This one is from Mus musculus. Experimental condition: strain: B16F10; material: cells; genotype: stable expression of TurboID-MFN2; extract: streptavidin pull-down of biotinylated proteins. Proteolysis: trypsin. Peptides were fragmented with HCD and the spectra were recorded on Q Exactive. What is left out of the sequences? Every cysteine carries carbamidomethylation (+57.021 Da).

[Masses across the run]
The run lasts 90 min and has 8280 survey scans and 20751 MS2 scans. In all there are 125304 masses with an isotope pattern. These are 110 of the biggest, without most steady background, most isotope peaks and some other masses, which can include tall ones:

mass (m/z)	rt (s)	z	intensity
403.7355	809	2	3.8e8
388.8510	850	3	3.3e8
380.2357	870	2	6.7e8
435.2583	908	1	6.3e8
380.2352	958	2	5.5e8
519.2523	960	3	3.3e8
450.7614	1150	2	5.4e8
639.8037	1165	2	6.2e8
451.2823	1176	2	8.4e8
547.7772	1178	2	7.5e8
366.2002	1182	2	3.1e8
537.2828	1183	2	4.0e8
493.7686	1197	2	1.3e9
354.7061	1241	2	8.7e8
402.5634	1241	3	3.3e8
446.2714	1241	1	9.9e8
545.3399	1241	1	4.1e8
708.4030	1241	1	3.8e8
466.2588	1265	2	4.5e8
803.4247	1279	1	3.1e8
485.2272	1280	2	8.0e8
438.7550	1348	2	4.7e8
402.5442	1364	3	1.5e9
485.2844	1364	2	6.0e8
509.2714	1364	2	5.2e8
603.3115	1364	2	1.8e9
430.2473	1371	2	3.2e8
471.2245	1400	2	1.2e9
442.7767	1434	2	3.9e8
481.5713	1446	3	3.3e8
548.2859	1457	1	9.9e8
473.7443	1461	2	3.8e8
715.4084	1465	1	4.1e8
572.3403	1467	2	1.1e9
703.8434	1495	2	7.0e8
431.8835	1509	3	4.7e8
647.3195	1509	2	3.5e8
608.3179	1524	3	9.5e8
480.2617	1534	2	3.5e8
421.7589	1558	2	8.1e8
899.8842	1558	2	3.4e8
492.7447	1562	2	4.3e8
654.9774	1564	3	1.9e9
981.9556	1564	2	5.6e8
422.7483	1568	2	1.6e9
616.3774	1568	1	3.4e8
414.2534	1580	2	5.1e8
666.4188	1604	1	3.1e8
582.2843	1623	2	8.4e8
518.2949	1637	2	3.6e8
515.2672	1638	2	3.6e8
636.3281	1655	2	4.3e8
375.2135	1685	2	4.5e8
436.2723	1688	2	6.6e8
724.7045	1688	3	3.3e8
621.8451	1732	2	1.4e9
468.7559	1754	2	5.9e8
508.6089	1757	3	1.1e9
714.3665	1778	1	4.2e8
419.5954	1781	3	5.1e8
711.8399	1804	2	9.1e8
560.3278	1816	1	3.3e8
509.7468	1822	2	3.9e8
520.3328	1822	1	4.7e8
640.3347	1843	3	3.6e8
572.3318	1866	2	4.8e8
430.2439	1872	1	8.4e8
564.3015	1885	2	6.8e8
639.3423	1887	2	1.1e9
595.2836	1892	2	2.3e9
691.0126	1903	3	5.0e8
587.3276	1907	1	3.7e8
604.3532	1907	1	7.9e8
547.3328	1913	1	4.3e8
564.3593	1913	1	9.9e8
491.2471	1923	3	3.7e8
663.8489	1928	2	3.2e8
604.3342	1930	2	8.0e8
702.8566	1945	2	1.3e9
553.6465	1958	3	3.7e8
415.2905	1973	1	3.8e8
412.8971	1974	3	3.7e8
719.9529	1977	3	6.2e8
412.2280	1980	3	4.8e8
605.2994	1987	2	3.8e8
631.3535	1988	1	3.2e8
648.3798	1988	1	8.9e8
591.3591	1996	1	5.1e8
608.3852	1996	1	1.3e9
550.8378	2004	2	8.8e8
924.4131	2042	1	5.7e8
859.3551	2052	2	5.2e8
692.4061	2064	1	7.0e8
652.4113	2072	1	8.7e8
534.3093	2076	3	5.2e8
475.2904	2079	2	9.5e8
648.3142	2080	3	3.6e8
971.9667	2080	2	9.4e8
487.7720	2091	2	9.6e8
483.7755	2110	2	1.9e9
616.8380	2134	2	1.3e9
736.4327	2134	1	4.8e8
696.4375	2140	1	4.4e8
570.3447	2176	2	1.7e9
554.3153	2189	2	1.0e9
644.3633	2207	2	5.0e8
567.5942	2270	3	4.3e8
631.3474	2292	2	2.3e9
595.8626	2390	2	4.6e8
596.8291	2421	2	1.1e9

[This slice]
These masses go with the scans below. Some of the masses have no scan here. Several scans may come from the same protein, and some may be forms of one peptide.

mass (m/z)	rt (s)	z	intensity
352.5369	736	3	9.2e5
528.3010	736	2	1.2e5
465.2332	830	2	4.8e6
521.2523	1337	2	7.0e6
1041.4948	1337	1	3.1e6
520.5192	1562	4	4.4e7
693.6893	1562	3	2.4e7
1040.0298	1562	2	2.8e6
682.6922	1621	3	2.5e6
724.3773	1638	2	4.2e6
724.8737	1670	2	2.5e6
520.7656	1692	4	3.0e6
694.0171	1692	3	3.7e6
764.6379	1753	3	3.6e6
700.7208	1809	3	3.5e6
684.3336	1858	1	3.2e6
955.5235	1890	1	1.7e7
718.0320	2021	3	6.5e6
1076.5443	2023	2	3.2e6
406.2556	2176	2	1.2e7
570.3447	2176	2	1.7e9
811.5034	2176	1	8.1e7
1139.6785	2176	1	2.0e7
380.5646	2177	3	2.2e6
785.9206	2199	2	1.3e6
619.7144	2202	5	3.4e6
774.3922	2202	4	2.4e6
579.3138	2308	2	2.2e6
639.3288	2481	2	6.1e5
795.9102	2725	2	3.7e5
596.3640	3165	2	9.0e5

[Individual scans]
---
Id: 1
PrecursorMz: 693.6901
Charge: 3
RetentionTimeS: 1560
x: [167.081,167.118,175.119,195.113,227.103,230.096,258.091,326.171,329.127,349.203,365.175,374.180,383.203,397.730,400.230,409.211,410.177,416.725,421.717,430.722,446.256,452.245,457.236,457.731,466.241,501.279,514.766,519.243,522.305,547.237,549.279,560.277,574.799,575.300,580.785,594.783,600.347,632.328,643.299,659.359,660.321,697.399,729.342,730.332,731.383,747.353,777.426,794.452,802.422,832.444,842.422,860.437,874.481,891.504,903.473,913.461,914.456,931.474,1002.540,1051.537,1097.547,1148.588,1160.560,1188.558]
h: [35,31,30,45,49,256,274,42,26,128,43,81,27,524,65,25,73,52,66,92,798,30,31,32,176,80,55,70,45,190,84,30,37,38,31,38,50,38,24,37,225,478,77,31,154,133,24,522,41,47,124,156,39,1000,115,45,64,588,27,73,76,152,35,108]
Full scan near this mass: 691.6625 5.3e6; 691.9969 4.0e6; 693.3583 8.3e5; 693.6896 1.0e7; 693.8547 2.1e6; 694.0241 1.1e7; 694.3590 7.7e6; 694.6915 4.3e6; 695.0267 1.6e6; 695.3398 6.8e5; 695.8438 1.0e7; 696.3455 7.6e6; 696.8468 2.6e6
Candidates, best first: {"NSAHHISLAPCPPPVTPQR": "99%"}
Annotated peaks: y1 +R 175.119 | y3 +PQ 400.230 | y4 +T 501.279 | y5 +V 600.347 | y6 +P 697.399 | y6^2 349.203 | y7 +P 794.452 | y7^2 397.730 | y8 +P 891.504 | y8^2 446.256 | y9 +C 1051.537 | y10 +P 1148.588 | y10^2 574.799 | b4 410.177 | b5 +H 547.237 | b6 +I 660.321 | b7 +S 747.353 | b7^2 374.180 | b8 +L 860.437 | b8^2 430.722 | b9 +A 931.474 | b9^2 466.241 | b10^2 +P 514.766 | b11 +C 1188.558 | b11^2 594.783 | y3-NH3 383.203 | y7-NH3 777.426 | y8-NH3 874.481 | b7-H2O 729.342 | b7-NH3 730.332 | b7-H2O^2 365.175 | b8-H2O 842.422 | b8-H2O^2 421.717 | b9-H2O 913.461 | b9-NH3 914.456 | b9-H2O^2 457.236 | b9-NH3^2 457.731 | a5 519.243 | a6 632.328 | a8 832.444 | a11 1160.560 | int(PP-CO) 167.118 | int(PP) 195.113 | int(PC-CO) 230.096 | int(PC) 258.091 | int(APC) 329.127 | y10^2 M+1 575.300

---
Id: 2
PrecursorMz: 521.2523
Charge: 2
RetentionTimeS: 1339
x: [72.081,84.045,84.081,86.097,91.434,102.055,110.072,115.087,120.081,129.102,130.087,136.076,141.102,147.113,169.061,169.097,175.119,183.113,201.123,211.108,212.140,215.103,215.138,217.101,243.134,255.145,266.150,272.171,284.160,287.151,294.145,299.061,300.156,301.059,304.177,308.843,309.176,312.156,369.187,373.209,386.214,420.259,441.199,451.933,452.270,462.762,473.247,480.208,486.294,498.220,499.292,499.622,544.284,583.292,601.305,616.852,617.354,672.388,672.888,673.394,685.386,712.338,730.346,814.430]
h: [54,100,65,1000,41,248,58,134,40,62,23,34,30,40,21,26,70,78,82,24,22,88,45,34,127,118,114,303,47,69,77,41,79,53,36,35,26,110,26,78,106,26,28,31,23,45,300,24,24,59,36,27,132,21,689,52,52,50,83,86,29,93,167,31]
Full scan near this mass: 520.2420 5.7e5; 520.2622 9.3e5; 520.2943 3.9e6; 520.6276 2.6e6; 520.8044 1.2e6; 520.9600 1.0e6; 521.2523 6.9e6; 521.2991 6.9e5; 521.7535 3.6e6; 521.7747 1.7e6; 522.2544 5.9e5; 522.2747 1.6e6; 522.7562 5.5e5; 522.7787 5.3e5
Candidates, best first: {"[Gln->pyro-Glu]-QSLEGASNPR": "99%"}
Annotated peaks: y1 +R 175.119 | y2 +P 272.171 | y3 +N 386.214 | y4 +S 473.247 | y5 +A 544.284 | y6 +G 601.305 | y7 +E 730.346 | b3 +[Gln->pyro-Glu]-QSL 312.156 | b4 +E 441.199 | b5 +G 498.220 | y2-NH3 255.145 | y3-NH3 369.187 | y6-H2O 583.292 | y7-H2O 712.338 | b3-H2O 294.145 | b5-H2O 480.208 | a1 84.045 | a3 284.160 | int(SL-H2O) 183.113 | int(SL) 201.123 | int(LE-CO) 215.138 | int(LE) 243.134 | int(LEG) 300.156 | imm. L/I 86.097 | imm. E 102.055

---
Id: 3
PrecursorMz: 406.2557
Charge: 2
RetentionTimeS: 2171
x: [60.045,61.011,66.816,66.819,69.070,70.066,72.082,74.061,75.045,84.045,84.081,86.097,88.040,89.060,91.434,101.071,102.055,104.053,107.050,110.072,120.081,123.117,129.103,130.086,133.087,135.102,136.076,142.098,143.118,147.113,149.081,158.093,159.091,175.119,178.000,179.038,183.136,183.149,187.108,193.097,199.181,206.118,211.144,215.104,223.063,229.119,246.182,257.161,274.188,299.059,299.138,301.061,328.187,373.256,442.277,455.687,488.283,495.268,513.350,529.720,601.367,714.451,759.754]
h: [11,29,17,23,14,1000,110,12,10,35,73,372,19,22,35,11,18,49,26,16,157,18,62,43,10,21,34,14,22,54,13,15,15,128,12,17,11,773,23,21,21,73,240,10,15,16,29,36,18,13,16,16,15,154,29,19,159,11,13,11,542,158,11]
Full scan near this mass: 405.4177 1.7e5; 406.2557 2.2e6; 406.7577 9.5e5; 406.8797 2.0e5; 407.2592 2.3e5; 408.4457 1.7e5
Candidates, best first: {"PIIDVVR": "99%"}
Annotated peaks: y1 +R 175.119 | y2 +V 274.188 | y3 +V 373.256 | y4 +D 488.283 | y5 +I 601.367 | y6 +I 714.451 | b2 +PI 211.144 | y1-NH3 158.093 | y2-NH3 257.161 | a2 183.149 | int(DV-CO) 187.108 | int(DV) 215.104 | int(ID) 229.119 | int(IDV) 328.187 | imm. P 70.066 | imm. V 72.082 | imm. L/I 86.097 | imm. D 88.040

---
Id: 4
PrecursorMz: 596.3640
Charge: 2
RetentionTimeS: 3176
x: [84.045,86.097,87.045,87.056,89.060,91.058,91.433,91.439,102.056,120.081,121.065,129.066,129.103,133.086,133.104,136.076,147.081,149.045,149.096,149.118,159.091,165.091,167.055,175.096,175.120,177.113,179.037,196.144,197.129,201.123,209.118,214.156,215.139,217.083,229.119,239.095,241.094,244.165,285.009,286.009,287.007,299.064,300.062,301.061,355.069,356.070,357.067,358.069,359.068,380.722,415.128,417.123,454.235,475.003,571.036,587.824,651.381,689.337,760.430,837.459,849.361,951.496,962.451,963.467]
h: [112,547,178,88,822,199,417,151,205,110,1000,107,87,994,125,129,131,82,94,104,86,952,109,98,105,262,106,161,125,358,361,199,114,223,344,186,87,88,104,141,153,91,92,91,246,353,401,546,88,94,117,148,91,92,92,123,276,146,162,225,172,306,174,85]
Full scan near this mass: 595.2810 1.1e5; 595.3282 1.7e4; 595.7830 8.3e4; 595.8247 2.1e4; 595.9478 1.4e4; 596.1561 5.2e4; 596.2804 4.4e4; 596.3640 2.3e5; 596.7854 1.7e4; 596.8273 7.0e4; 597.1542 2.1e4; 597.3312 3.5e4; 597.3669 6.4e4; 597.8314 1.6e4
Candidates, best first: no reliable match

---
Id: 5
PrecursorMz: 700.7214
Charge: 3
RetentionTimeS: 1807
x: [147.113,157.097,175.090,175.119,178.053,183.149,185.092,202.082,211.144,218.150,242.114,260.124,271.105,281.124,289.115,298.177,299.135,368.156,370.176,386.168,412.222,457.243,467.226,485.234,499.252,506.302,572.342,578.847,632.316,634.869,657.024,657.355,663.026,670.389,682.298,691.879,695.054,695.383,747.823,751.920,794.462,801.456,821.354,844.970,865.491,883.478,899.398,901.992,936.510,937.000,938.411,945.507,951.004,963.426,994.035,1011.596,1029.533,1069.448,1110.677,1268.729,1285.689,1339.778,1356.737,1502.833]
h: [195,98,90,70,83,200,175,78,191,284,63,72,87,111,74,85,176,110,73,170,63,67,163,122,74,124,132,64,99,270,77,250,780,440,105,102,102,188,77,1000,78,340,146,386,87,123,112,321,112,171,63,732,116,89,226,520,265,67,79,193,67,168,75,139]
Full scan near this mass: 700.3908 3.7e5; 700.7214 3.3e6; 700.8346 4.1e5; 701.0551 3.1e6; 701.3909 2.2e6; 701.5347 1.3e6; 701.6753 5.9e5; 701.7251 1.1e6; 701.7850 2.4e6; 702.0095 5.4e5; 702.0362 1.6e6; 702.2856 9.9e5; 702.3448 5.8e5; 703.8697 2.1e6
Candidates, best first: {"LPSNSVYAGTVPSRVPASVAK": "99%"}
Annotated peaks: y1 +K 147.113 | y2 +A 218.150 | y6 572.342 | y10 1011.596 | y10^2 506.302 | y13 +GTV 1268.729 | y13^2 634.869 | y14 +A 1339.778 | y14^2 670.389 | y15 +Y 1502.833 | y15^2 751.920 | y16^2 +V 801.456 | y17^2 +S 844.970 | y18^2 +N 901.992 | y19^2 +S 945.507 | y20^2 +P 994.035 | y20^3 663.026 | b2 +LP 211.144 | b3 +S 298.177 | b4 +N 412.222 | b5 +S 499.252 | y19-H2O^2 936.510 | y19-NH3^2 937.000 | a2 183.149 | int(PS-CO) 157.097 | int(PS) 185.092 | int(SN) 202.082 | int(SNS-H2O) 271.105 | int(PSN-H2O) 281.124 | int(SNS) 289.115 | int(PSN) 299.135 | int(PSNS) 386.168 | int(PSNSV) 485.234

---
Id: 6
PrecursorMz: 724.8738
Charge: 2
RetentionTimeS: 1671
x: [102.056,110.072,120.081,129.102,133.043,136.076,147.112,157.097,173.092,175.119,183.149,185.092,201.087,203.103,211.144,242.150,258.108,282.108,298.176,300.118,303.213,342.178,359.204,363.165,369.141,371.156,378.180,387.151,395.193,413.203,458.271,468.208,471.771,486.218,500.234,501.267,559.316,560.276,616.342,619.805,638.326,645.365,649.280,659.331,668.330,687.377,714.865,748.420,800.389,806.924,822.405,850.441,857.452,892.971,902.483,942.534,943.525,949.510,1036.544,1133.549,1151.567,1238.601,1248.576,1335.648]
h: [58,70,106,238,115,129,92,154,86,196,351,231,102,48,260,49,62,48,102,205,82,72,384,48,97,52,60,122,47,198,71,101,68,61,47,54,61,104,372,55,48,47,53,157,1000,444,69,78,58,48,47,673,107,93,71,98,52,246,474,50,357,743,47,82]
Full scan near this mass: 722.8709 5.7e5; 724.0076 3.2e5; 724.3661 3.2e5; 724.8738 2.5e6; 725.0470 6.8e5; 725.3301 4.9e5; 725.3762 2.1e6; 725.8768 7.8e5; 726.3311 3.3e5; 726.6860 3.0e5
Relative to scan 5, the neutral mass is about 651.41 Da lighter. Shared peaks include that scan's b2 and b3. Shifted by that mass, divided by the ion's charge: scan 5's y19^2 to 619.805 (y12^2 here), y20^2 to 668.330 (y13^2 here).
Candidates, best first: {"LPSN[Deamidated]SVYAGTVPSR": "99%"}
Annotated peaks: y1 +R 175.119 | y3 +PS 359.204 | y4 +V 458.271 | y5 +T 559.316 | y6 +G 616.342 | y7 +A 687.377 | y8 +Y 850.441 | y9 +V 949.510 | y10 +S 1036.544 | y11 +N[Deamidated] 1151.567 | y12 +S 1238.601 | y12^2 619.805 | y13 +P 1335.648 | y13^2 668.330 | b2 +LP 211.144 | b3 +S 298.176 | b4 +N[Deamidated] 413.203 | b5 +S 500.234 | y3-NH3 342.178 | y11-H2O 1133.549 | y13-H2O^2 659.331 | b4-H2O 395.193 | a2 183.149 | int(PS-CO) 157.097 | int(PS) 185.092 | int(PSN[Deamidated]-H2O) 282.108 | int(PSN[Deamidated]) 300.118 | int(PSN[Deamidated]S) 387.151 | int(PSN[Deamidated]SV) 486.218 | int(PSN[Deamidated]SVY) 649.280 | imm. Y 136.076

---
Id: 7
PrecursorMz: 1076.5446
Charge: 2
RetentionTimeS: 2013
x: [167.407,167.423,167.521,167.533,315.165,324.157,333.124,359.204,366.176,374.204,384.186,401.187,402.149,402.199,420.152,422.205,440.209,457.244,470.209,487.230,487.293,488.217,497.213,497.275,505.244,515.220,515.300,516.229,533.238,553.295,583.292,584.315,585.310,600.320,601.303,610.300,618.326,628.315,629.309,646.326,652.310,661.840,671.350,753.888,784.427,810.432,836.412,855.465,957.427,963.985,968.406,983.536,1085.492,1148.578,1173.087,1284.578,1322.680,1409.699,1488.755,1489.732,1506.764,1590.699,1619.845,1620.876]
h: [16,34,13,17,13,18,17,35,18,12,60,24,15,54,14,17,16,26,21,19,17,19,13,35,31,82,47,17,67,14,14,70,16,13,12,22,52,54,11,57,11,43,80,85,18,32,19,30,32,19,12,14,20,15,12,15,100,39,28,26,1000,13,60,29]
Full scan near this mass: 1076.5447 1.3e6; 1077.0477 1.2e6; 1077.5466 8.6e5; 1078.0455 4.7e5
Candidates, best first: {"MSGGSLIPSPNQQALSPQPSR": "99%"}
Annotated peaks: y3 +PSR 359.204 | y5 +PQ 584.315 | y6 +S 671.350 | y7 +L 784.427 | y8 +A 855.465 | y9 +Q 983.536 | y12 +PNQ 1322.680 | y12^2 661.840 | y13 +S 1409.699 | y14 +P 1506.764 | y14^2 753.888 | y15 +I 1619.845 | y15^2 810.432 | b4 333.124 | b5 +S 420.152 | b6 +L 533.238 | b7 +I 646.326 | y14-H2O 1488.755 | y14-NH3 1489.732 | b5-H2O 402.149 | b6-H2O 515.220 | b7-H2O 628.315 | a6 505.244 | a7 618.326 | int(GGSL) 315.165

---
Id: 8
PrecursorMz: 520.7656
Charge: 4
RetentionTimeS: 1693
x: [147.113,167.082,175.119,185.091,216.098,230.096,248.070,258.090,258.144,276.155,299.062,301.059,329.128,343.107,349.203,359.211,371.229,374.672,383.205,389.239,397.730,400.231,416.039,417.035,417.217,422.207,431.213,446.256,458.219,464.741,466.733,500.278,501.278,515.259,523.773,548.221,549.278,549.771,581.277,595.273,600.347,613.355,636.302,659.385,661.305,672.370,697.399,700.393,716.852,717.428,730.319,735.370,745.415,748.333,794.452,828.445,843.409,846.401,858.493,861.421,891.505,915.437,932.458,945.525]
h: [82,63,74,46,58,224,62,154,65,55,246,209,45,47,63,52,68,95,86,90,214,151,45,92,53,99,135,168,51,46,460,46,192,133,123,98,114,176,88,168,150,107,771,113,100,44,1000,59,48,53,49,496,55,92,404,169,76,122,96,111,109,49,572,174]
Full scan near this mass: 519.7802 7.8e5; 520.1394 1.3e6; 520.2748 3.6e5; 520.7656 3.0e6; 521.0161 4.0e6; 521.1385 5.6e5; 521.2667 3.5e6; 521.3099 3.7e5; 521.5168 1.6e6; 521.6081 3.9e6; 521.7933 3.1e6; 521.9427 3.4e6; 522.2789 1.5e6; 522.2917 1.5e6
Relative to scan 1, the neutral mass is about 0.98 Da heavier. Shared peaks include scan 1's y4, y5, y6, y6^2, y7, y7^2, y8 and y8^2. Moved by the same mass, divided by the ion's charge: scan 1's b5 to 548.221, b6 to 661.305, b7 to 748.333, b7^2 to 374.672, b8 to 861.421.
Candidates, best first: {"N[Deamidated]SAHHISLAPCPPPVTPQR": "85%", "another sequence or form": "15%"}
Annotated peaks: y1 +R 175.119 | y3 +PQ 400.231 | y4 +T 501.278 | y5 +V 600.347 | y6 +P 697.399 | y6^2 349.203 | y7 +P 794.452 | y7^2 397.730 | y8 +P 891.505 | y8^2 446.256 | b5 548.221 | b6 +I 661.305 | b7 +S 748.333 | b7^2 374.672 | b8 +L 861.421 | b8^2 431.213 | b9 +A 932.458 | b9^2 466.733 | b10^2 +P 515.259 | b11^2 +C 595.273 | y3-NH3 383.205 | b8-H2O 843.409 | b8-H2O^2 422.207 | b9-NH3 915.437 | b9-NH3^2 458.219 | int(PC-CO) 230.096 | int(PC) 258.090 | int(APC) 329.128

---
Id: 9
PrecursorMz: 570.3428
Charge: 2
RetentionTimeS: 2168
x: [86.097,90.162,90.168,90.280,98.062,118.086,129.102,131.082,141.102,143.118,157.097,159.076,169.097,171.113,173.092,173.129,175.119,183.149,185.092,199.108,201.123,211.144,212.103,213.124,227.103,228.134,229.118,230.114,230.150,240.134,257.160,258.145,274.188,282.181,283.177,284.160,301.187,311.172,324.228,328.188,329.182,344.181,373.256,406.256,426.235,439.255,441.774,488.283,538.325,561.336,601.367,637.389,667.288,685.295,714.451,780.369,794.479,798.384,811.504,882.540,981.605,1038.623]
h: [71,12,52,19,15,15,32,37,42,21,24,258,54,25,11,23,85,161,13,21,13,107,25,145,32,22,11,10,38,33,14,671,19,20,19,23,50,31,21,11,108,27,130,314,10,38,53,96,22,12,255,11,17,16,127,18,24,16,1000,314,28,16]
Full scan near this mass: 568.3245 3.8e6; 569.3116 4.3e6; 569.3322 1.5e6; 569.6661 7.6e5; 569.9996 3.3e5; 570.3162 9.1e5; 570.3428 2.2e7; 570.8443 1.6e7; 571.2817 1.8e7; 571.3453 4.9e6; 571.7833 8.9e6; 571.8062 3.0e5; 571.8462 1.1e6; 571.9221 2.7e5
Against scan 3, the neutral mass is about 328.17 Da heavier. The two peak together, so the shorter may have broken off the longer in the ion source. Recurring here: that scan's y1, y2, y3, y4, y5 and y6.
Candidates, best first: {"TGVAPIIDVVR": "99%"}
Annotated peaks: y1 +R 175.119 | y2 +V 274.188 | y3 +V 373.256 | y4 +D 488.283 | y5 +I 601.367 | y5^2 301.187 | y6 +I 714.451 | y7 +P 811.504 | y7^2 406.256 | y8 +A 882.540 | y8^2 441.774 | y9 +V 981.605 | y10 +G 1038.623 | b2 +TG 159.076 | b3 +V 258.145 | b4 +A 329.182 | b5 +P 426.235 | y2-NH3 257.160 | y7-NH3 794.479 | b3-H2O 240.134 | b4-H2O 311.172 | a2 131.082 | a3 230.150 | precursor-H2O^2 561.336 | int(GV-CO) 129.102 | int(AP-CO) 141.102 | int(VA-CO) 143.118 | int(GV) 157.097 | int(AP) 169.097 | int(VA) 171.113 | int(PI-CO) 183.149 | int(ID-CO) 201.123 | int(PI) 211.144 | int(GVA) 228.134 | int(ID) 229.118 | int(API) 282.181 | int(PII) 324.228 | int(IDV) 328.188 | int(PIID) 439.255 | int(PIIDV) 538.325 | int(PIIDVV) 637.389 | imm. L/I 86.097

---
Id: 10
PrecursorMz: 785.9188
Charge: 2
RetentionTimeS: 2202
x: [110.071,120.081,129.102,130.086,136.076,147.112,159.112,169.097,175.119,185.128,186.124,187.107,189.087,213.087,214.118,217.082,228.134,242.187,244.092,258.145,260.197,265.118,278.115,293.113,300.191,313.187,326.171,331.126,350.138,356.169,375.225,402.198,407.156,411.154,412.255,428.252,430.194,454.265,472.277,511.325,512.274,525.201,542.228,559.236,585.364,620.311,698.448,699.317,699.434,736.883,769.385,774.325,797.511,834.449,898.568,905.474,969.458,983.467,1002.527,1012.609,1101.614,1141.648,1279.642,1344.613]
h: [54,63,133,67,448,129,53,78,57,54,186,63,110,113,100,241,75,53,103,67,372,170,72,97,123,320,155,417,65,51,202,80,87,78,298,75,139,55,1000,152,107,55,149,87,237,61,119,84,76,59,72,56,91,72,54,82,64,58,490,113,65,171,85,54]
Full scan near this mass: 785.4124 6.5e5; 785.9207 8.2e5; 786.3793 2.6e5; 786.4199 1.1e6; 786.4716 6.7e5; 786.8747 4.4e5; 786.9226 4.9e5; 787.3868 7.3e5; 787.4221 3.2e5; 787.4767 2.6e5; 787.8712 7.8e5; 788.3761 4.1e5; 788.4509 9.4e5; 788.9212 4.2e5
Candidates, best first: {"SENVENTVIIPDIK": "99%"}
Annotated peaks: y1 +K 147.112 | y2 +I 260.197 | y3 +D 375.225 | y4 +P 472.277 | y5 +I 585.364 | y6 +I 698.448 | y7 +V 797.511 | y8 +T 898.568 | y9 +N 1012.609 | y10 +E 1141.648 | b2 +SE 217.082 | b3 +N 331.126 | b4 +V 430.194 | b5 +E 559.236 | b7 +NT 774.325 | y1-H2O 129.102 | y1-NH3 130.086 | y2-H2O 242.187 | y4-H2O 454.265 | b9-NH3 969.458 | a2 189.087 | a4 402.198 | int(NV-CO) 186.124 | int(PD) 213.087 | int(NV) 214.118 | int(EN) 244.092 | int(IPD) 326.171 | int(NTVI) 428.252
Apparently also in the isolation window: YEGGYPALTEVMNK, 2+, precursor 786.37. Ions: b2 293.113 | b3 350.138 | b4 407.156 | y5 620.311 | y8 905.474 | y9 1002.527 | y12 1279.642

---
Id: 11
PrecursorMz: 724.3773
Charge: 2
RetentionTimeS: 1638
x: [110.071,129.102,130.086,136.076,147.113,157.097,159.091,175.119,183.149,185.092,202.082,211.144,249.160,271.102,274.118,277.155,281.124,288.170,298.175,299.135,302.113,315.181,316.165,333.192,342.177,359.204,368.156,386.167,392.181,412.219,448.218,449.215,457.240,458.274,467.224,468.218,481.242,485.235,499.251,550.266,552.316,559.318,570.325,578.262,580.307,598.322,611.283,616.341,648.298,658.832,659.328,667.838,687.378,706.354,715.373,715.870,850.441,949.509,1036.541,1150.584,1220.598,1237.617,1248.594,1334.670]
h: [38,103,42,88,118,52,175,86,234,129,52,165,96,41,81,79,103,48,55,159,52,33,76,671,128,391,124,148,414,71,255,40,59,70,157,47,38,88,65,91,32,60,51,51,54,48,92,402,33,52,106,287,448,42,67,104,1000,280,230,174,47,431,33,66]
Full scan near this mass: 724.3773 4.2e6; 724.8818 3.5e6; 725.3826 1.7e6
Against scan 6, this peptide measures about 0.99 Da lighter. Shared peaks include scan 6's y3, y4, y5, y6, y7, y8, y9 and y10. Shifted by that mass: scan 6's b4 to 412.219, b5 to 499.251, y11 to 1150.584, y12 to 1237.617, y13 to 1334.670.
Candidates, best first: {"LPSNSVYAGTVPSR": "99%"}
Annotated peaks: y1 +R 175.119 | y3 +PS 359.204 | y4 +V 458.274 | y5 +T 559.318 | y6 +G 616.341 | y7 +A 687.378 | y8 +Y 850.441 | y9 +V 949.509 | y10 +S 1036.541 | y11 +N 1150.584 | y12 +S 1237.617 | y13 +P 1334.670 | y13^2 667.838 | b2 +LP 211.144 | b3 +S 298.175 | b4 +N 412.219 | b5 +S 499.251 | b6 +V 598.322 | y3-NH3 342.177 | y12-NH3 1220.598 | y13-H2O^2 658.832 | y13-NH3^2 659.328 | b5-H2O 481.242 | b6-H2O 580.307 | a2 183.149 | a6 570.325 | precursor-H2O^2 715.373 | precursor-NH3^2 715.870 | int(PS-CO) 157.097 | int(PS) 185.092 | int(SN) 202.082 | int(PSN-H2O) 281.124 | int(PSN) 299.135 | int(PSNS) 386.167 | int(PSNSV) 485.235 | int(PSNSVY) 648.298 | imm. Y 136.076

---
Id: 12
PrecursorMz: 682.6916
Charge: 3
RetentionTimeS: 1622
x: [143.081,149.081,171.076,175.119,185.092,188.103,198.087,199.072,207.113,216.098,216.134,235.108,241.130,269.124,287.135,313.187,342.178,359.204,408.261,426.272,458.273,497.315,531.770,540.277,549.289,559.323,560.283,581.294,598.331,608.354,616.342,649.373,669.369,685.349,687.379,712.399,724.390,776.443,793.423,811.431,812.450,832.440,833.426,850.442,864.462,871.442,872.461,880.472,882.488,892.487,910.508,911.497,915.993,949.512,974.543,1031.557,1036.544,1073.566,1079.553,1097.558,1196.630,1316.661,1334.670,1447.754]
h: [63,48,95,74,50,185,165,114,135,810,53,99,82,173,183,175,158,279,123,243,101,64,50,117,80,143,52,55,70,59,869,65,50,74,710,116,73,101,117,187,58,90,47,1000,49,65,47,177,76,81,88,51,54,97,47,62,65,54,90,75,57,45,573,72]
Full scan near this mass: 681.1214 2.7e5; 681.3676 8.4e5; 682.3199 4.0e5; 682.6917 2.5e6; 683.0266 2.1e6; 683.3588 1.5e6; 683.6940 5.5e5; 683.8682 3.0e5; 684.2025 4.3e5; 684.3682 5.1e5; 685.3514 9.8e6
Against scan 11, the neutral mass is about 598.31 Da heavier. The peaks in common include that scan's y4, y5, y6, y7, y8, y9, y10 and y13. Shifted by that mass: scan 11's b5 to 1097.558 (b11 here), b6 to 1196.630 (b12 here).
Candidates, best first: {"NTAPSKLPSNSVYAGTVPSR": "99%"}
Annotated peaks: y1 +R 175.119 | y3 +PS 359.204 | y4 +V 458.273 | y5 +T 559.323 | y6 +G 616.342 | y7 +A 687.379 | y8 +Y 850.442 | y9 +V 949.512 | y10 +S 1036.544 | y13 +PSN 1334.670 | y14 +L 1447.754 | y17^2 +PSK 880.472 | y18^2 +A 915.993 | b2 +NT 216.098 | b3 +A 287.135 | b7 712.399 | b11 1097.558 | b11^2 549.289 | b12 +V 1196.630 | y3-NH3 342.178 | y6-H2O 598.331 | y7-H2O 669.369 | y8-H2O 832.440 | y13-H2O 1316.661 | b2-H2O 198.087 | b2-NH3 199.072 | b3-H2O 269.124 | b11-H2O 1079.553 | b11-H2O^2 540.277 | a2 188.103 | int(PS) 185.092 | int(YA-CO) 207.113 | int(SK) 216.134 | int(YA) 235.108 | int(PSK) 313.187 | int(PSKL) 426.272

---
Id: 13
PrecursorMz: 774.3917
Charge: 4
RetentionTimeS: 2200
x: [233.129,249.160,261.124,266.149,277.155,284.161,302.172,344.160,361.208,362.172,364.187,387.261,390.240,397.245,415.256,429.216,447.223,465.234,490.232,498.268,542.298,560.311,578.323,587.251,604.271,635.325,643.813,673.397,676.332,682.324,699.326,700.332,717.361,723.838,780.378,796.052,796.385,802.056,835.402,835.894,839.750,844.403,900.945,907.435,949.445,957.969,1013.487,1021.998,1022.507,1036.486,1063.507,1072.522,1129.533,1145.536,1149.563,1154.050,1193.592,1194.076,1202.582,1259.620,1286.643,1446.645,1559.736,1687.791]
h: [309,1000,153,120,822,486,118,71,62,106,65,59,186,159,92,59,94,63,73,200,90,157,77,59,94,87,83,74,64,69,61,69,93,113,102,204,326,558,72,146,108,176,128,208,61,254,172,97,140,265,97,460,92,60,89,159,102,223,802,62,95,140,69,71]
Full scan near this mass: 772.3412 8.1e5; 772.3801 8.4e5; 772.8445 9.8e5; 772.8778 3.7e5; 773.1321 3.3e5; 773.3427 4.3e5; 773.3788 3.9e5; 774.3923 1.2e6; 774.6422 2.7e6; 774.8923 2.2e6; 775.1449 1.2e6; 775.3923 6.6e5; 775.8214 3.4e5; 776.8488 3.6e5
Candidates, best first: {"IYISTLPYTQNIQICHIEGSQHHVDK": "99%"}
Annotated peaks: y3 +VDK 361.208 | y4 +H 498.268 | y5 +H 635.325 | y8 +GSQ 907.435 | y9 +E 1036.486 | y10 +I 1149.563 | y11 +H 1286.643 | y11^2 643.813 | y12 +C 1446.645 | y12^2 723.838 | y13 +I 1559.736 | y13^2 780.378 | y14 +Q 1687.791 | y14^2 844.403 | y15^2 +I 900.945 | y16^2 +N 957.969 | y17^2 +Q 1021.998 | y18^2 +T 1072.522 | y19^2 +Y 1154.050 | y20^2 +P 1202.582 | y20^3 802.056 | y21^3 +L 839.750 | b2 +IY 277.155 | b3 +I 390.240 | b5 +ST 578.323 | y14-H2O^2 835.402 | y14-NH3^2 835.894 | y16-NH3^2 949.445 | y17-NH3^2 1013.487 | y18-H2O^2 1063.507 | y19-NH3^2 1145.536 | y20-NH3^2 1194.076 | b5-H2O 560.311 | b6-H2O 673.397 | a2 249.160 | int(PY-CO) 233.129 | int(PY) 261.124 | int(IST-H2O) 284.161 | int(IST) 302.172 | int(PYT-H2O) 344.160 | int(PYT) 362.172 | int(YIS) 364.187 | int(ISTL) 415.256 | int(YIST) 465.234 | int(PYTQ) 490.232 | int(PYTQN) 604.271 | int(PYTQNI) 717.361 | y17^2 M+1 1022.507

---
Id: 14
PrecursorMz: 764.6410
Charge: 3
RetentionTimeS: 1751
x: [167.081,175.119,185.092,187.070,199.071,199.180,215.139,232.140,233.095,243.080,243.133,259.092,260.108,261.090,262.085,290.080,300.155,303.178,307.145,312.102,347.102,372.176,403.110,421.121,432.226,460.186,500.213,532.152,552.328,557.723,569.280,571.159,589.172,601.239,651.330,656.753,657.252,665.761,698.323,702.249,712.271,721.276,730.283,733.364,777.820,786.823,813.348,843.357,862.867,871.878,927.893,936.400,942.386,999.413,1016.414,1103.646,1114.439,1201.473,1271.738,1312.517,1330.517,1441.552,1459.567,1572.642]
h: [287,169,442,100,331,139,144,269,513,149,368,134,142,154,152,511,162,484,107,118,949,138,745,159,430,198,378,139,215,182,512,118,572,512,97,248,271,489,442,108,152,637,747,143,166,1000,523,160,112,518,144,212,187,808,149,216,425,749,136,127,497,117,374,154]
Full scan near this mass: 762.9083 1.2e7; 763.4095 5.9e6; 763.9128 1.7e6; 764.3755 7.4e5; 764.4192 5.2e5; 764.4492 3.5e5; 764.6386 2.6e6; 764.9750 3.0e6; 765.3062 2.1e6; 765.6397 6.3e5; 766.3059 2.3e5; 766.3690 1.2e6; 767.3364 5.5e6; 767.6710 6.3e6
Candidates, best first: {"EMCEGLLEESDGEDEHEAGR": "99%"}
Annotated peaks: y1 +R 175.119 | y2 +G 232.140 | y3 +A 303.178 | y5 +HE 569.280 | y6 +E 698.323 | y7 +D 813.348 | y8 +E 942.386 | y9 +G 999.413 | y9^2 500.213 | y10 +D 1114.439 | y10^2 557.723 | y11 +S 1201.473 | y11^2 601.239 | y12 +E 1330.517 | y12^2 665.761 | y13 +E 1459.567 | y13^2 730.283 | y14 +L 1572.642 | y14^2 786.823 | y16^2 +GL 871.878 | y17^2 +E 936.400 | y18^2 +C 1016.414 | b2 +EM 261.090 | b3 +C 421.121 | y12-H2O^2 656.753 | y12-NH3^2 657.252 | y13-H2O 1441.552 | y13-H2O^2 721.276 | y14-H2O^2 777.820 | y16-H2O^2 862.867 | y17-NH3^2 927.893 | b2-H2O 243.080 | b3-H2O 403.110 | b4-H2O 532.152 | b5-H2O 589.172 | a2 233.095 | int(EG) 187.070 | int(LE-CO) 215.139 | int(LE) 243.133 | int(EE) 259.092 | int(CE-CO) 262.085 | int(CE) 290.080 | int(EGL) 300.155 | int(CEG) 347.102 | int(LEE) 372.176 | int(CEGL) 460.186

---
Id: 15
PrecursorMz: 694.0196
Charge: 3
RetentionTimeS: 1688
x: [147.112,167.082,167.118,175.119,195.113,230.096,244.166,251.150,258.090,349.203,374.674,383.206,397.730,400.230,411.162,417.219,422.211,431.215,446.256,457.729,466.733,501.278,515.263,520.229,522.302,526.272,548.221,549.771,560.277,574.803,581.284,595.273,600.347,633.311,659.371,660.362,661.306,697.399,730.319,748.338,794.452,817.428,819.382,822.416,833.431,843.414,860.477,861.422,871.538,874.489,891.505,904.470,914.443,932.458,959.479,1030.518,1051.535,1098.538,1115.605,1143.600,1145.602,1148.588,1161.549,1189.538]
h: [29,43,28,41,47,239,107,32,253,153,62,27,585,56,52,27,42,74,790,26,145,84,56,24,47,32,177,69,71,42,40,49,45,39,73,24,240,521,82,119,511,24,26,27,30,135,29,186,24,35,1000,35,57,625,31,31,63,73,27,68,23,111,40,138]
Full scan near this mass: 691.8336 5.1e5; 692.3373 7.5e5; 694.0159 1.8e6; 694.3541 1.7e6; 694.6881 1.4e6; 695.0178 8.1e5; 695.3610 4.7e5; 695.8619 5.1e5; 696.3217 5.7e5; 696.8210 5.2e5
The same neutral mass as scan 8, in a different charge state and at about the same time. Recurring here: that scan's y4, y5, y6, y6^2, y7, y7^2, y8 and y8^2.
Candidates, best first: {"N[Deamidated]SAHHISLAPCPPPVTPQR": "98%"}
Annotated peaks: y1 +R 175.119 | y3 +PQ 400.230 | y4 +T 501.278 | y5 +V 600.347 | y6 +P 697.399 | y6^2 349.203 | y7 +P 794.452 | y7^2 397.730 | y8 +P 891.505 | y8^2 446.256 | y9 +C 1051.535 | y9^2 526.272 | y10 +P 1148.588 | y10^2 574.803 | b4 411.162 | b5 +H 548.221 | b6 +I 661.306 | b7 +S 748.338 | b7^2 374.674 | b8 +L 861.422 | b8^2 431.215 | b9 +A 932.458 | b9^2 466.733 | b10^2 +P 515.263 | b11 +C 1189.538 | b11^2 595.273 | y3-NH3 383.206 | b8-H2O 843.414 | b8-H2O^2 422.211 | b9-H2O 914.443 | b9-H2O^2 457.729 | a5 520.229 | a6 633.311 | a8 833.431 | a9 904.470 | a11 1161.549 | int(PP-CO) 167.118 | int(PP) 195.113 | int(PC-CO) 230.096 | int(HI) 251.150 | int(PC) 258.090

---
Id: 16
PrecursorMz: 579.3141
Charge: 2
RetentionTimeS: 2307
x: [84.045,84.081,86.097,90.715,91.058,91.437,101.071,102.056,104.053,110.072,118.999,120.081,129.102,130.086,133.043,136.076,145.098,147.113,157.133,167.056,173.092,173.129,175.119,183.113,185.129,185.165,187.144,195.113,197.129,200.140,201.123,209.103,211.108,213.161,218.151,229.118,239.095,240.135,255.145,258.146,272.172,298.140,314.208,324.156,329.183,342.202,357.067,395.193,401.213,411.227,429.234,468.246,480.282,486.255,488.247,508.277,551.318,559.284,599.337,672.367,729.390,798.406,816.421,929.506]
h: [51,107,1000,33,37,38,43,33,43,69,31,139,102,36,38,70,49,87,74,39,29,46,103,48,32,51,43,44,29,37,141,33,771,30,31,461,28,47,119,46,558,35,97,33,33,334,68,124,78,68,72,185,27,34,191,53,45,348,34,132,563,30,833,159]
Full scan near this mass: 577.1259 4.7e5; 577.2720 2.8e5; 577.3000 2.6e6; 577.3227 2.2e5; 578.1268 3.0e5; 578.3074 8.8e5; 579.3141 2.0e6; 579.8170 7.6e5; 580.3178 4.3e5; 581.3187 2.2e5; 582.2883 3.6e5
Candidates, best first: {"[Acetyl]-SVLSGLASEPR": "99%"}
Annotated peaks: y1 +R 175.119 | y2 +P 272.172 | y3 +E 401.213 | y4 +S 488.247 | y5 +A 559.284 | y6 +L 672.367 | y7 +G 729.390 | y8 +S 816.421 | y9 +L 929.506 | b2 +[Acetyl]-SV 229.118 | b3 +L 342.202 | b4 +S 429.234 | b5 +G 486.255 | b6 +L 599.337 | y2-NH3 255.145 | y8-H2O 798.406 | b2-H2O 211.108 | b4-H2O 411.227 | b5-H2O 468.246 | a1 102.056 | a2 201.123 | a3 314.208 | int(LA-CO) 157.133 | int(LA) 185.129 | int(VL-CO) 185.165 | int(VL) 213.161 | int(LSG-H2O) 240.135 | int(LSG) 258.146 | int(SGLA) 329.183 | imm. E-H2O 84.045 | imm. L/I 86.097

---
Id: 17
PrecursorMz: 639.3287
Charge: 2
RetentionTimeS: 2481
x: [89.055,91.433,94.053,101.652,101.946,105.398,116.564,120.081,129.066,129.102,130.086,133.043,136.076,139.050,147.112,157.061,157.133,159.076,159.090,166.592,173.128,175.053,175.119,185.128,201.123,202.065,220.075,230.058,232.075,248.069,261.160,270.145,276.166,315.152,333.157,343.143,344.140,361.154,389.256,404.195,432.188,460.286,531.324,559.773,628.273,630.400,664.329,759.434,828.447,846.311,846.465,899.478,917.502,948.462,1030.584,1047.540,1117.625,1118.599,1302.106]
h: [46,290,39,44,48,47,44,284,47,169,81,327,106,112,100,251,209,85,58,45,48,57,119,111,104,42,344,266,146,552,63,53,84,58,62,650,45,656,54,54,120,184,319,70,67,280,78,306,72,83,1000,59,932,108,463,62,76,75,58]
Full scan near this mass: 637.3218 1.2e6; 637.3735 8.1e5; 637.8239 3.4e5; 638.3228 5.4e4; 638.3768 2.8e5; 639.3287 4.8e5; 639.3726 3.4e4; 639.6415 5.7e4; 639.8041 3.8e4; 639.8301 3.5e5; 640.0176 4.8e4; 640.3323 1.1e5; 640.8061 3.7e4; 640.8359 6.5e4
Candidates, best first: {"CSLASEVAALTR": "99%"}
Annotated peaks: y1 +R 175.119 | y2 +T 276.166 | y4 +AL 460.286 | y5 +A 531.324 | y7 +EV 759.434 | y8 +S 846.465 | y9 +A 917.502 | y10 +L 1030.584 | y11 +S 1117.625 | b2 +CS 248.069 | b3 +L 361.154 | b4 +A 432.188 | y8-H2O 828.447 | b2-H2O 230.058 | b3-H2O 343.143 | a1 133.043 | a2 220.075 | a3 333.157 | a4 404.195 | int(LA-CO) 157.133 | int(AS) 159.076 | int(SL-CO) 173.128 | int(LA) 185.128 | int(SL) 201.123

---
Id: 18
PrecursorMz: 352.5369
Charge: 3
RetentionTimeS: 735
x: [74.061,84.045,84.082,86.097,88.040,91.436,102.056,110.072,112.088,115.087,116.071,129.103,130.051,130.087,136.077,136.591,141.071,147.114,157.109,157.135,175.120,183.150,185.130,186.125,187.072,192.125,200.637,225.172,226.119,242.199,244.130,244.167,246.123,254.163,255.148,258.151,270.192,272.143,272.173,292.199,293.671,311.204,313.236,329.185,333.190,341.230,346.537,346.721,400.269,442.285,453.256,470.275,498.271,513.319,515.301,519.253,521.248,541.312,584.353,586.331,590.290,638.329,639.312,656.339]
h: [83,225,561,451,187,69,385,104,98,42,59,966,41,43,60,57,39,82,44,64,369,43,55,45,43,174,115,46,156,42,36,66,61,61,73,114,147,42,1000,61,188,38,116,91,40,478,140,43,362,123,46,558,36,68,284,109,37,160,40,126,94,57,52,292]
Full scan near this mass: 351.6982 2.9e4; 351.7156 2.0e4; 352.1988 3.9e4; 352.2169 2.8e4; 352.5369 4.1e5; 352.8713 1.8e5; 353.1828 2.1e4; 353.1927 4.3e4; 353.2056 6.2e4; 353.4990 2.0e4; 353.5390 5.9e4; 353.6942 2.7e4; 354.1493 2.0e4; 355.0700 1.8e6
Candidates, best first: {"RLAEADKPR": "99%"}
Annotated peaks: y1 +R 175.120 | y2 +P 272.173 | y2^2 136.591 | y3 +K 400.269 | y3^2 200.637 | y4 +D 515.301 | y4^2 258.151 | y5 +A 586.331 | y5^2 293.671 | b2 +RL 270.192 | b3 +A 341.230 | b4 +E 470.275 | b5 +A 541.312 | b6 +D 656.339 | y1-H2O 157.109 | y2-H2O 254.163 | y2-NH3 255.148 | y3-NH3^2 192.125 | y4-NH3 498.271 | b6-H2O 638.329 | b6-NH3 639.312 | a2 242.199 | a3 313.236 | a5 513.319 | precursor-H2O^3 346.537 | int(LA-CO) 157.135 | int(LA) 185.130 | int(AD) 187.072 | int(DK) 244.130 | imm. E-H2O 84.045 | imm. K-NH3 84.082 | imm. L/I 86.097 | imm. D 88.040 | imm. E 102.056 | imm. R-NH3 112.088

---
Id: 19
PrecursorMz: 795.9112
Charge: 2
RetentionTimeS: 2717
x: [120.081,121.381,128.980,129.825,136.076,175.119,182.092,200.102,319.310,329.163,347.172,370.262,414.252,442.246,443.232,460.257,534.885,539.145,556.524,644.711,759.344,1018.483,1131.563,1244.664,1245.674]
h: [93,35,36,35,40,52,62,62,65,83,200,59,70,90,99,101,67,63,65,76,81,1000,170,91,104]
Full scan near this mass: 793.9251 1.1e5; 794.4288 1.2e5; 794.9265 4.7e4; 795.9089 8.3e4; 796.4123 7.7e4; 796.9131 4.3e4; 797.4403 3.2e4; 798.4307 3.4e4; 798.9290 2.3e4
Candidates, best first: {"QAFLLPICEAAAMR": "90%"}
Annotated peaks: y1 +R 175.119 | y9 1018.483 | y10 +L 1131.563 | y11 +L 1244.664 | b2 +QA 200.102 | b3 +F 347.172 | b4 +L 460.257 | b2-H2O 182.092 | b3-H2O 329.163 | b4-H2O 442.246 | b4-NH3 443.232 | imm. F 120.081 | y11 M+1 1245.674

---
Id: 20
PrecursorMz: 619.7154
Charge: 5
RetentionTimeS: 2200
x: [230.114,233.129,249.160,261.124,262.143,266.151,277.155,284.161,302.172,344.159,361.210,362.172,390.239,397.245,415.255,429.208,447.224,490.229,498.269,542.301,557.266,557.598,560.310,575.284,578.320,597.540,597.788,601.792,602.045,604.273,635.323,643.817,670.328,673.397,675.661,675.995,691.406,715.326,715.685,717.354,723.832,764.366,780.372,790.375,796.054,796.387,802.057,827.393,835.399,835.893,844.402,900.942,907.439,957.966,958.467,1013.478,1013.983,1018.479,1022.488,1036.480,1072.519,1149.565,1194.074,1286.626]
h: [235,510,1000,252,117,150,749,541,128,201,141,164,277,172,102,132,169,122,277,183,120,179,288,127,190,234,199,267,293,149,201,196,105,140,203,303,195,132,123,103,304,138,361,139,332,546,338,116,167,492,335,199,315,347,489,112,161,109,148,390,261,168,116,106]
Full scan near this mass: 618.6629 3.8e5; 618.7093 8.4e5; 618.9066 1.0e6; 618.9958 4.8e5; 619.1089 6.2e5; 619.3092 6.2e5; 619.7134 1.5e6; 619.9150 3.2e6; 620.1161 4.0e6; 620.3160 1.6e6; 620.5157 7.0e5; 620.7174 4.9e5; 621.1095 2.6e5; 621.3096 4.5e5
The same neutral mass as scan 13, at another charge and at about the same time. The peaks in common include that scan's y11^2, y12^2, y13^2, y14^2, y15^2, y16^2, y18^2 and y20^3.
Candidates, best first: {"IYISTLPYTQNIQICHIEGSQHHVDK": "99%"}
Annotated peaks: y2 +DK 262.143 | y3 +V 361.210 | y4 +H 498.269 | y5 +H 635.323 | y8 +GSQ 907.439 | y9 +E 1036.480 | y10 +I 1149.565 | y10^2 575.284 | y11 +H 1286.626 | y11^2 643.817 | y12^2 +C 723.832 | y13^2 +I 780.372 | y14^2 +Q 844.402 | y15^2 +I 900.942 | y16^2 +N 957.966 | y18^2 +TQ 1072.519 | y20^3 +PY 802.057 | b2 +IY 277.155 | b3 +I 390.239 | b5 +ST 578.320 | b6 +L 691.406 | y9-H2O 1018.479 | y12-NH3^2 715.326 | y14-H2O^2 835.399 | y14-NH3^2 835.893 | y17-NH3^2 1013.478 | y20-NH3^2 1194.074 | b5-H2O 560.310 | b6-H2O 673.397 | a2 249.160 | int(TQ) 230.114 | int(PY-CO) 233.129 | int(PY) 261.124 | int(IST-H2O) 284.161 | int(IST) 302.172 | int(TQN) 344.159 | int(PYT) 362.172 | int(ISTL) 415.255 | int(PYTQ) 490.229 | int(PYTQN) 604.273 | int(PYTQNI) 717.354 | y16^2 M+1 958.467 | y17-NH3^2 M+1 1013.983

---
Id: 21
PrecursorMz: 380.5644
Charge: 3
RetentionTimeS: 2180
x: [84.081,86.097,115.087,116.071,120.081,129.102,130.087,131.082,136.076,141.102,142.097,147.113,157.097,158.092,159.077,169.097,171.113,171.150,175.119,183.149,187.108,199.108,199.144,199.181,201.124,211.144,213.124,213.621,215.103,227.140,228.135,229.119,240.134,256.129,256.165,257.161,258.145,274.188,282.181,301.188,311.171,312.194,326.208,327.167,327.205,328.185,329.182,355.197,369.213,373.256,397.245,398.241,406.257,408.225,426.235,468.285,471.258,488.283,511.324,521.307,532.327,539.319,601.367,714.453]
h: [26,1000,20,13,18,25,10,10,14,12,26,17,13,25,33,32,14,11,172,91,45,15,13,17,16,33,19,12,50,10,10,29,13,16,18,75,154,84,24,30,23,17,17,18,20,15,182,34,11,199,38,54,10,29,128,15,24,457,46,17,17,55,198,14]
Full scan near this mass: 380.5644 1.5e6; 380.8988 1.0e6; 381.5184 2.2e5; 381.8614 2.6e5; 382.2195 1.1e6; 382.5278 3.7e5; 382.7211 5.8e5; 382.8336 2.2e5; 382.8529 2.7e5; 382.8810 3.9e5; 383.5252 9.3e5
The same neutral mass as scan 9, at another charge and at about the same time. Shared peaks include scan 9's y1, y2, y3, y4, y5, y5^2, y6 and y7^2.
Candidates, best first: {"TGVAPIIDVVR": "99%"}
Annotated peaks: y1 +R 175.119 | y2 +V 274.188 | y3 +V 373.256 | y4 +D 488.283 | y5 +I 601.367 | y5^2 301.188 | y6 +I 714.453 | y7^2 +P 406.257 | b2 +TG 159.077 | b3 +V 258.145 | b4 +A 329.182 | b5 +P 426.235 | b6 +I 539.319 | y1-NH3 158.092 | y2-NH3 257.161 | y4-NH3 471.258 | b3-H2O 240.134 | b4-H2O 311.171 | b5-H2O 408.225 | b6-H2O 521.307 | a2 131.082 | a5 398.241 | a6 511.324 | int(GV-CO) 129.102 | int(AP-CO) 141.102 | int(GV) 157.097 | int(AP) 169.097 | int(VA) 171.113 | int(VV-CO) 171.150 | int(PI-CO) 183.149 | int(DV-CO) 187.108 | int(VV) 199.144 | int(ID-CO) 201.124 | int(PI) 211.144 | int(DV) 215.103 | int(GVA) 228.135 | int(ID) 229.119 | int(API) 282.181 | int(IDV) 328.185 | imm. L/I 86.097

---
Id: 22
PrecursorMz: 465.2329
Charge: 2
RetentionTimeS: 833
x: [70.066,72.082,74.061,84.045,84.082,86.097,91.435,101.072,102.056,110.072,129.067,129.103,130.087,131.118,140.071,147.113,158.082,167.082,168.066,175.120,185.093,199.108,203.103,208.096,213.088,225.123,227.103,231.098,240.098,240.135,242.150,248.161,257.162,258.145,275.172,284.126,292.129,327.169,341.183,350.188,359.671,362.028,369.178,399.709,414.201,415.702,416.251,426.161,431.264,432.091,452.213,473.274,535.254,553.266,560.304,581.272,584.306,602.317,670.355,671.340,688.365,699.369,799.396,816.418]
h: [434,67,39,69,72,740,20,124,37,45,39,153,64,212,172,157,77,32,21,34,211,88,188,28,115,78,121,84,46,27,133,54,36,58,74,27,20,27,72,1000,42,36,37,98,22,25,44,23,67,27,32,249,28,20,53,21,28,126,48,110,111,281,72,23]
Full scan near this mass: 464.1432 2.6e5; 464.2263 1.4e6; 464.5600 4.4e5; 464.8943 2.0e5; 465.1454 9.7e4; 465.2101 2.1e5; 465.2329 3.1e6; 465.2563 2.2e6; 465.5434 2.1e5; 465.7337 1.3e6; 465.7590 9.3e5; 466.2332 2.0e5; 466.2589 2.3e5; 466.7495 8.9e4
Candidates, best first: {"ETPEGPATK": "99%"}
Annotated peaks: y1 +K 147.113 | y2 +T 248.161 | y4 +PA 416.251 | y5 +G 473.274 | y6 +E 602.317 | y7 +P 699.369 | y7^2 350.188 | b2 +ET 231.098 | y1-H2O 129.103 | y1-NH3 130.087 | y6-H2O 584.306 | y7-H2O^2 341.183 | b2-H2O 213.088 | a1 102.056 | a2 203.103 | int(TP) 199.108 | int(PE) 227.103 | int(PEG) 284.126 | int(GPAT) 327.169 | int(PEGPA) 452.213 | int(PEGPAT) 553.266 | imm. P 70.066 | imm. T 74.061 | imm. E-H2O 84.045 | imm. K-NH3 84.082
Apparently also in the isolation window: LQQEGVQK, 2+, precursor 465.26. Ions: b2 242.150 | y2 275.172 | y4 431.264 | y5 560.304 | y6 688.365 | y7 816.418

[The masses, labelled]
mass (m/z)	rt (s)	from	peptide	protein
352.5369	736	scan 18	RLAEADKPR	Nop53
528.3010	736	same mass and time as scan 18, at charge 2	RLAEADKPR	Nop53
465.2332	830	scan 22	ETPEGPATK	Mavs
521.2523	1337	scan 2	[Gln->pyro-Glu]-QSLEGASNPR	Akap1
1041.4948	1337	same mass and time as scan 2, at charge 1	[Gln->pyro-Glu]-QSLEGASNPR	Akap1
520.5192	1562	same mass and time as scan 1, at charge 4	NSAHHISLAPCPPPVTPQR	Akap1
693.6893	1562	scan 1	NSAHHISLAPCPPPVTPQR	Akap1
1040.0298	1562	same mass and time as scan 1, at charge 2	NSAHHISLAPCPPPVTPQR	Akap1
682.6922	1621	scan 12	NTAPSKLPSNSVYAGTVPSR	Mavs
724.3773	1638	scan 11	LPSNSVYAGTVPSR	Mavs
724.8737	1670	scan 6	LPSN[Deamidated]SVYAGTVPSR	Mavs
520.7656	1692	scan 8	N[Deamidated]SAHHISLAPCPPPVTPQR	Akap1
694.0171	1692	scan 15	N[Deamidated]SAHHISLAPCPPPVTPQR	Akap1
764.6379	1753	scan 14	EMCEGLLEESDGEDEHEAGR	Nop53
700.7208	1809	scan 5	LPSNSVYAGTVPSRVPASVAK	Mavs
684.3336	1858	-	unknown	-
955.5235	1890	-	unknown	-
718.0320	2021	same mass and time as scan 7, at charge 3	MSGGSLIPSPNQQALSPQPSR	Mavs
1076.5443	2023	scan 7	MSGGSLIPSPNQQALSPQPSR	Mavs
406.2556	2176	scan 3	PIIDVVR	Rpl27a
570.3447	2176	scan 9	TGVAPIIDVVR	Rpl27a
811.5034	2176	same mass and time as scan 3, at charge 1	PIIDVVR	Rpl27a
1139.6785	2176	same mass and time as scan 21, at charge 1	TGVAPIIDVVR	Rpl27a
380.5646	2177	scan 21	TGVAPIIDVVR	Rpl27a
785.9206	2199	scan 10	SENVENTVIIPDIK	Mycbp2
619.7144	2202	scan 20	IYISTLPYTQNIQICHIEGSQHHVDK	Akap1
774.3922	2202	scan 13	IYISTLPYTQNIQICHIEGSQHHVDK	Akap1
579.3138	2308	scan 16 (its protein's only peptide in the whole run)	[Acetyl]-SVLSGLASEPR	Tbrg1 (rests on one peptide)
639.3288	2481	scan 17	CSLASEVAALTR	Dync2i2
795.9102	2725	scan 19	QAFLLPICEAAAMR	Ralgapa1
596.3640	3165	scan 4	unknown	-

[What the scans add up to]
- Scans 1, 2, 8, 13, 15 and 20: 3 peptides of A-kinase anchor protein 1, mitochondrial (Akap1, O08715). These scans cover residues 408-436 and 595-620 of its 857 residues.
- Scans 3, 9 and 21: 2 peptides of Large ribosomal subunit protein uL15 (Rpl27a, P14115). These scans cover residues 95-105 of its 148 residues.
- Scans 5, 6, 7, 11, 12 and 22: 5 peptides of Mitochondrial antiviral-signaling protein (Mavs, Q8VCF0). These scans cover residues 171-191, 320-346 and 363-371 of its 503 residues.
- Scans 14 and 18: 2 peptides of Ribosome biogenesis protein NOP53 (Nop53, Q8BK35). These scans cover residues 296-315 and 402-410 of its 484 residues.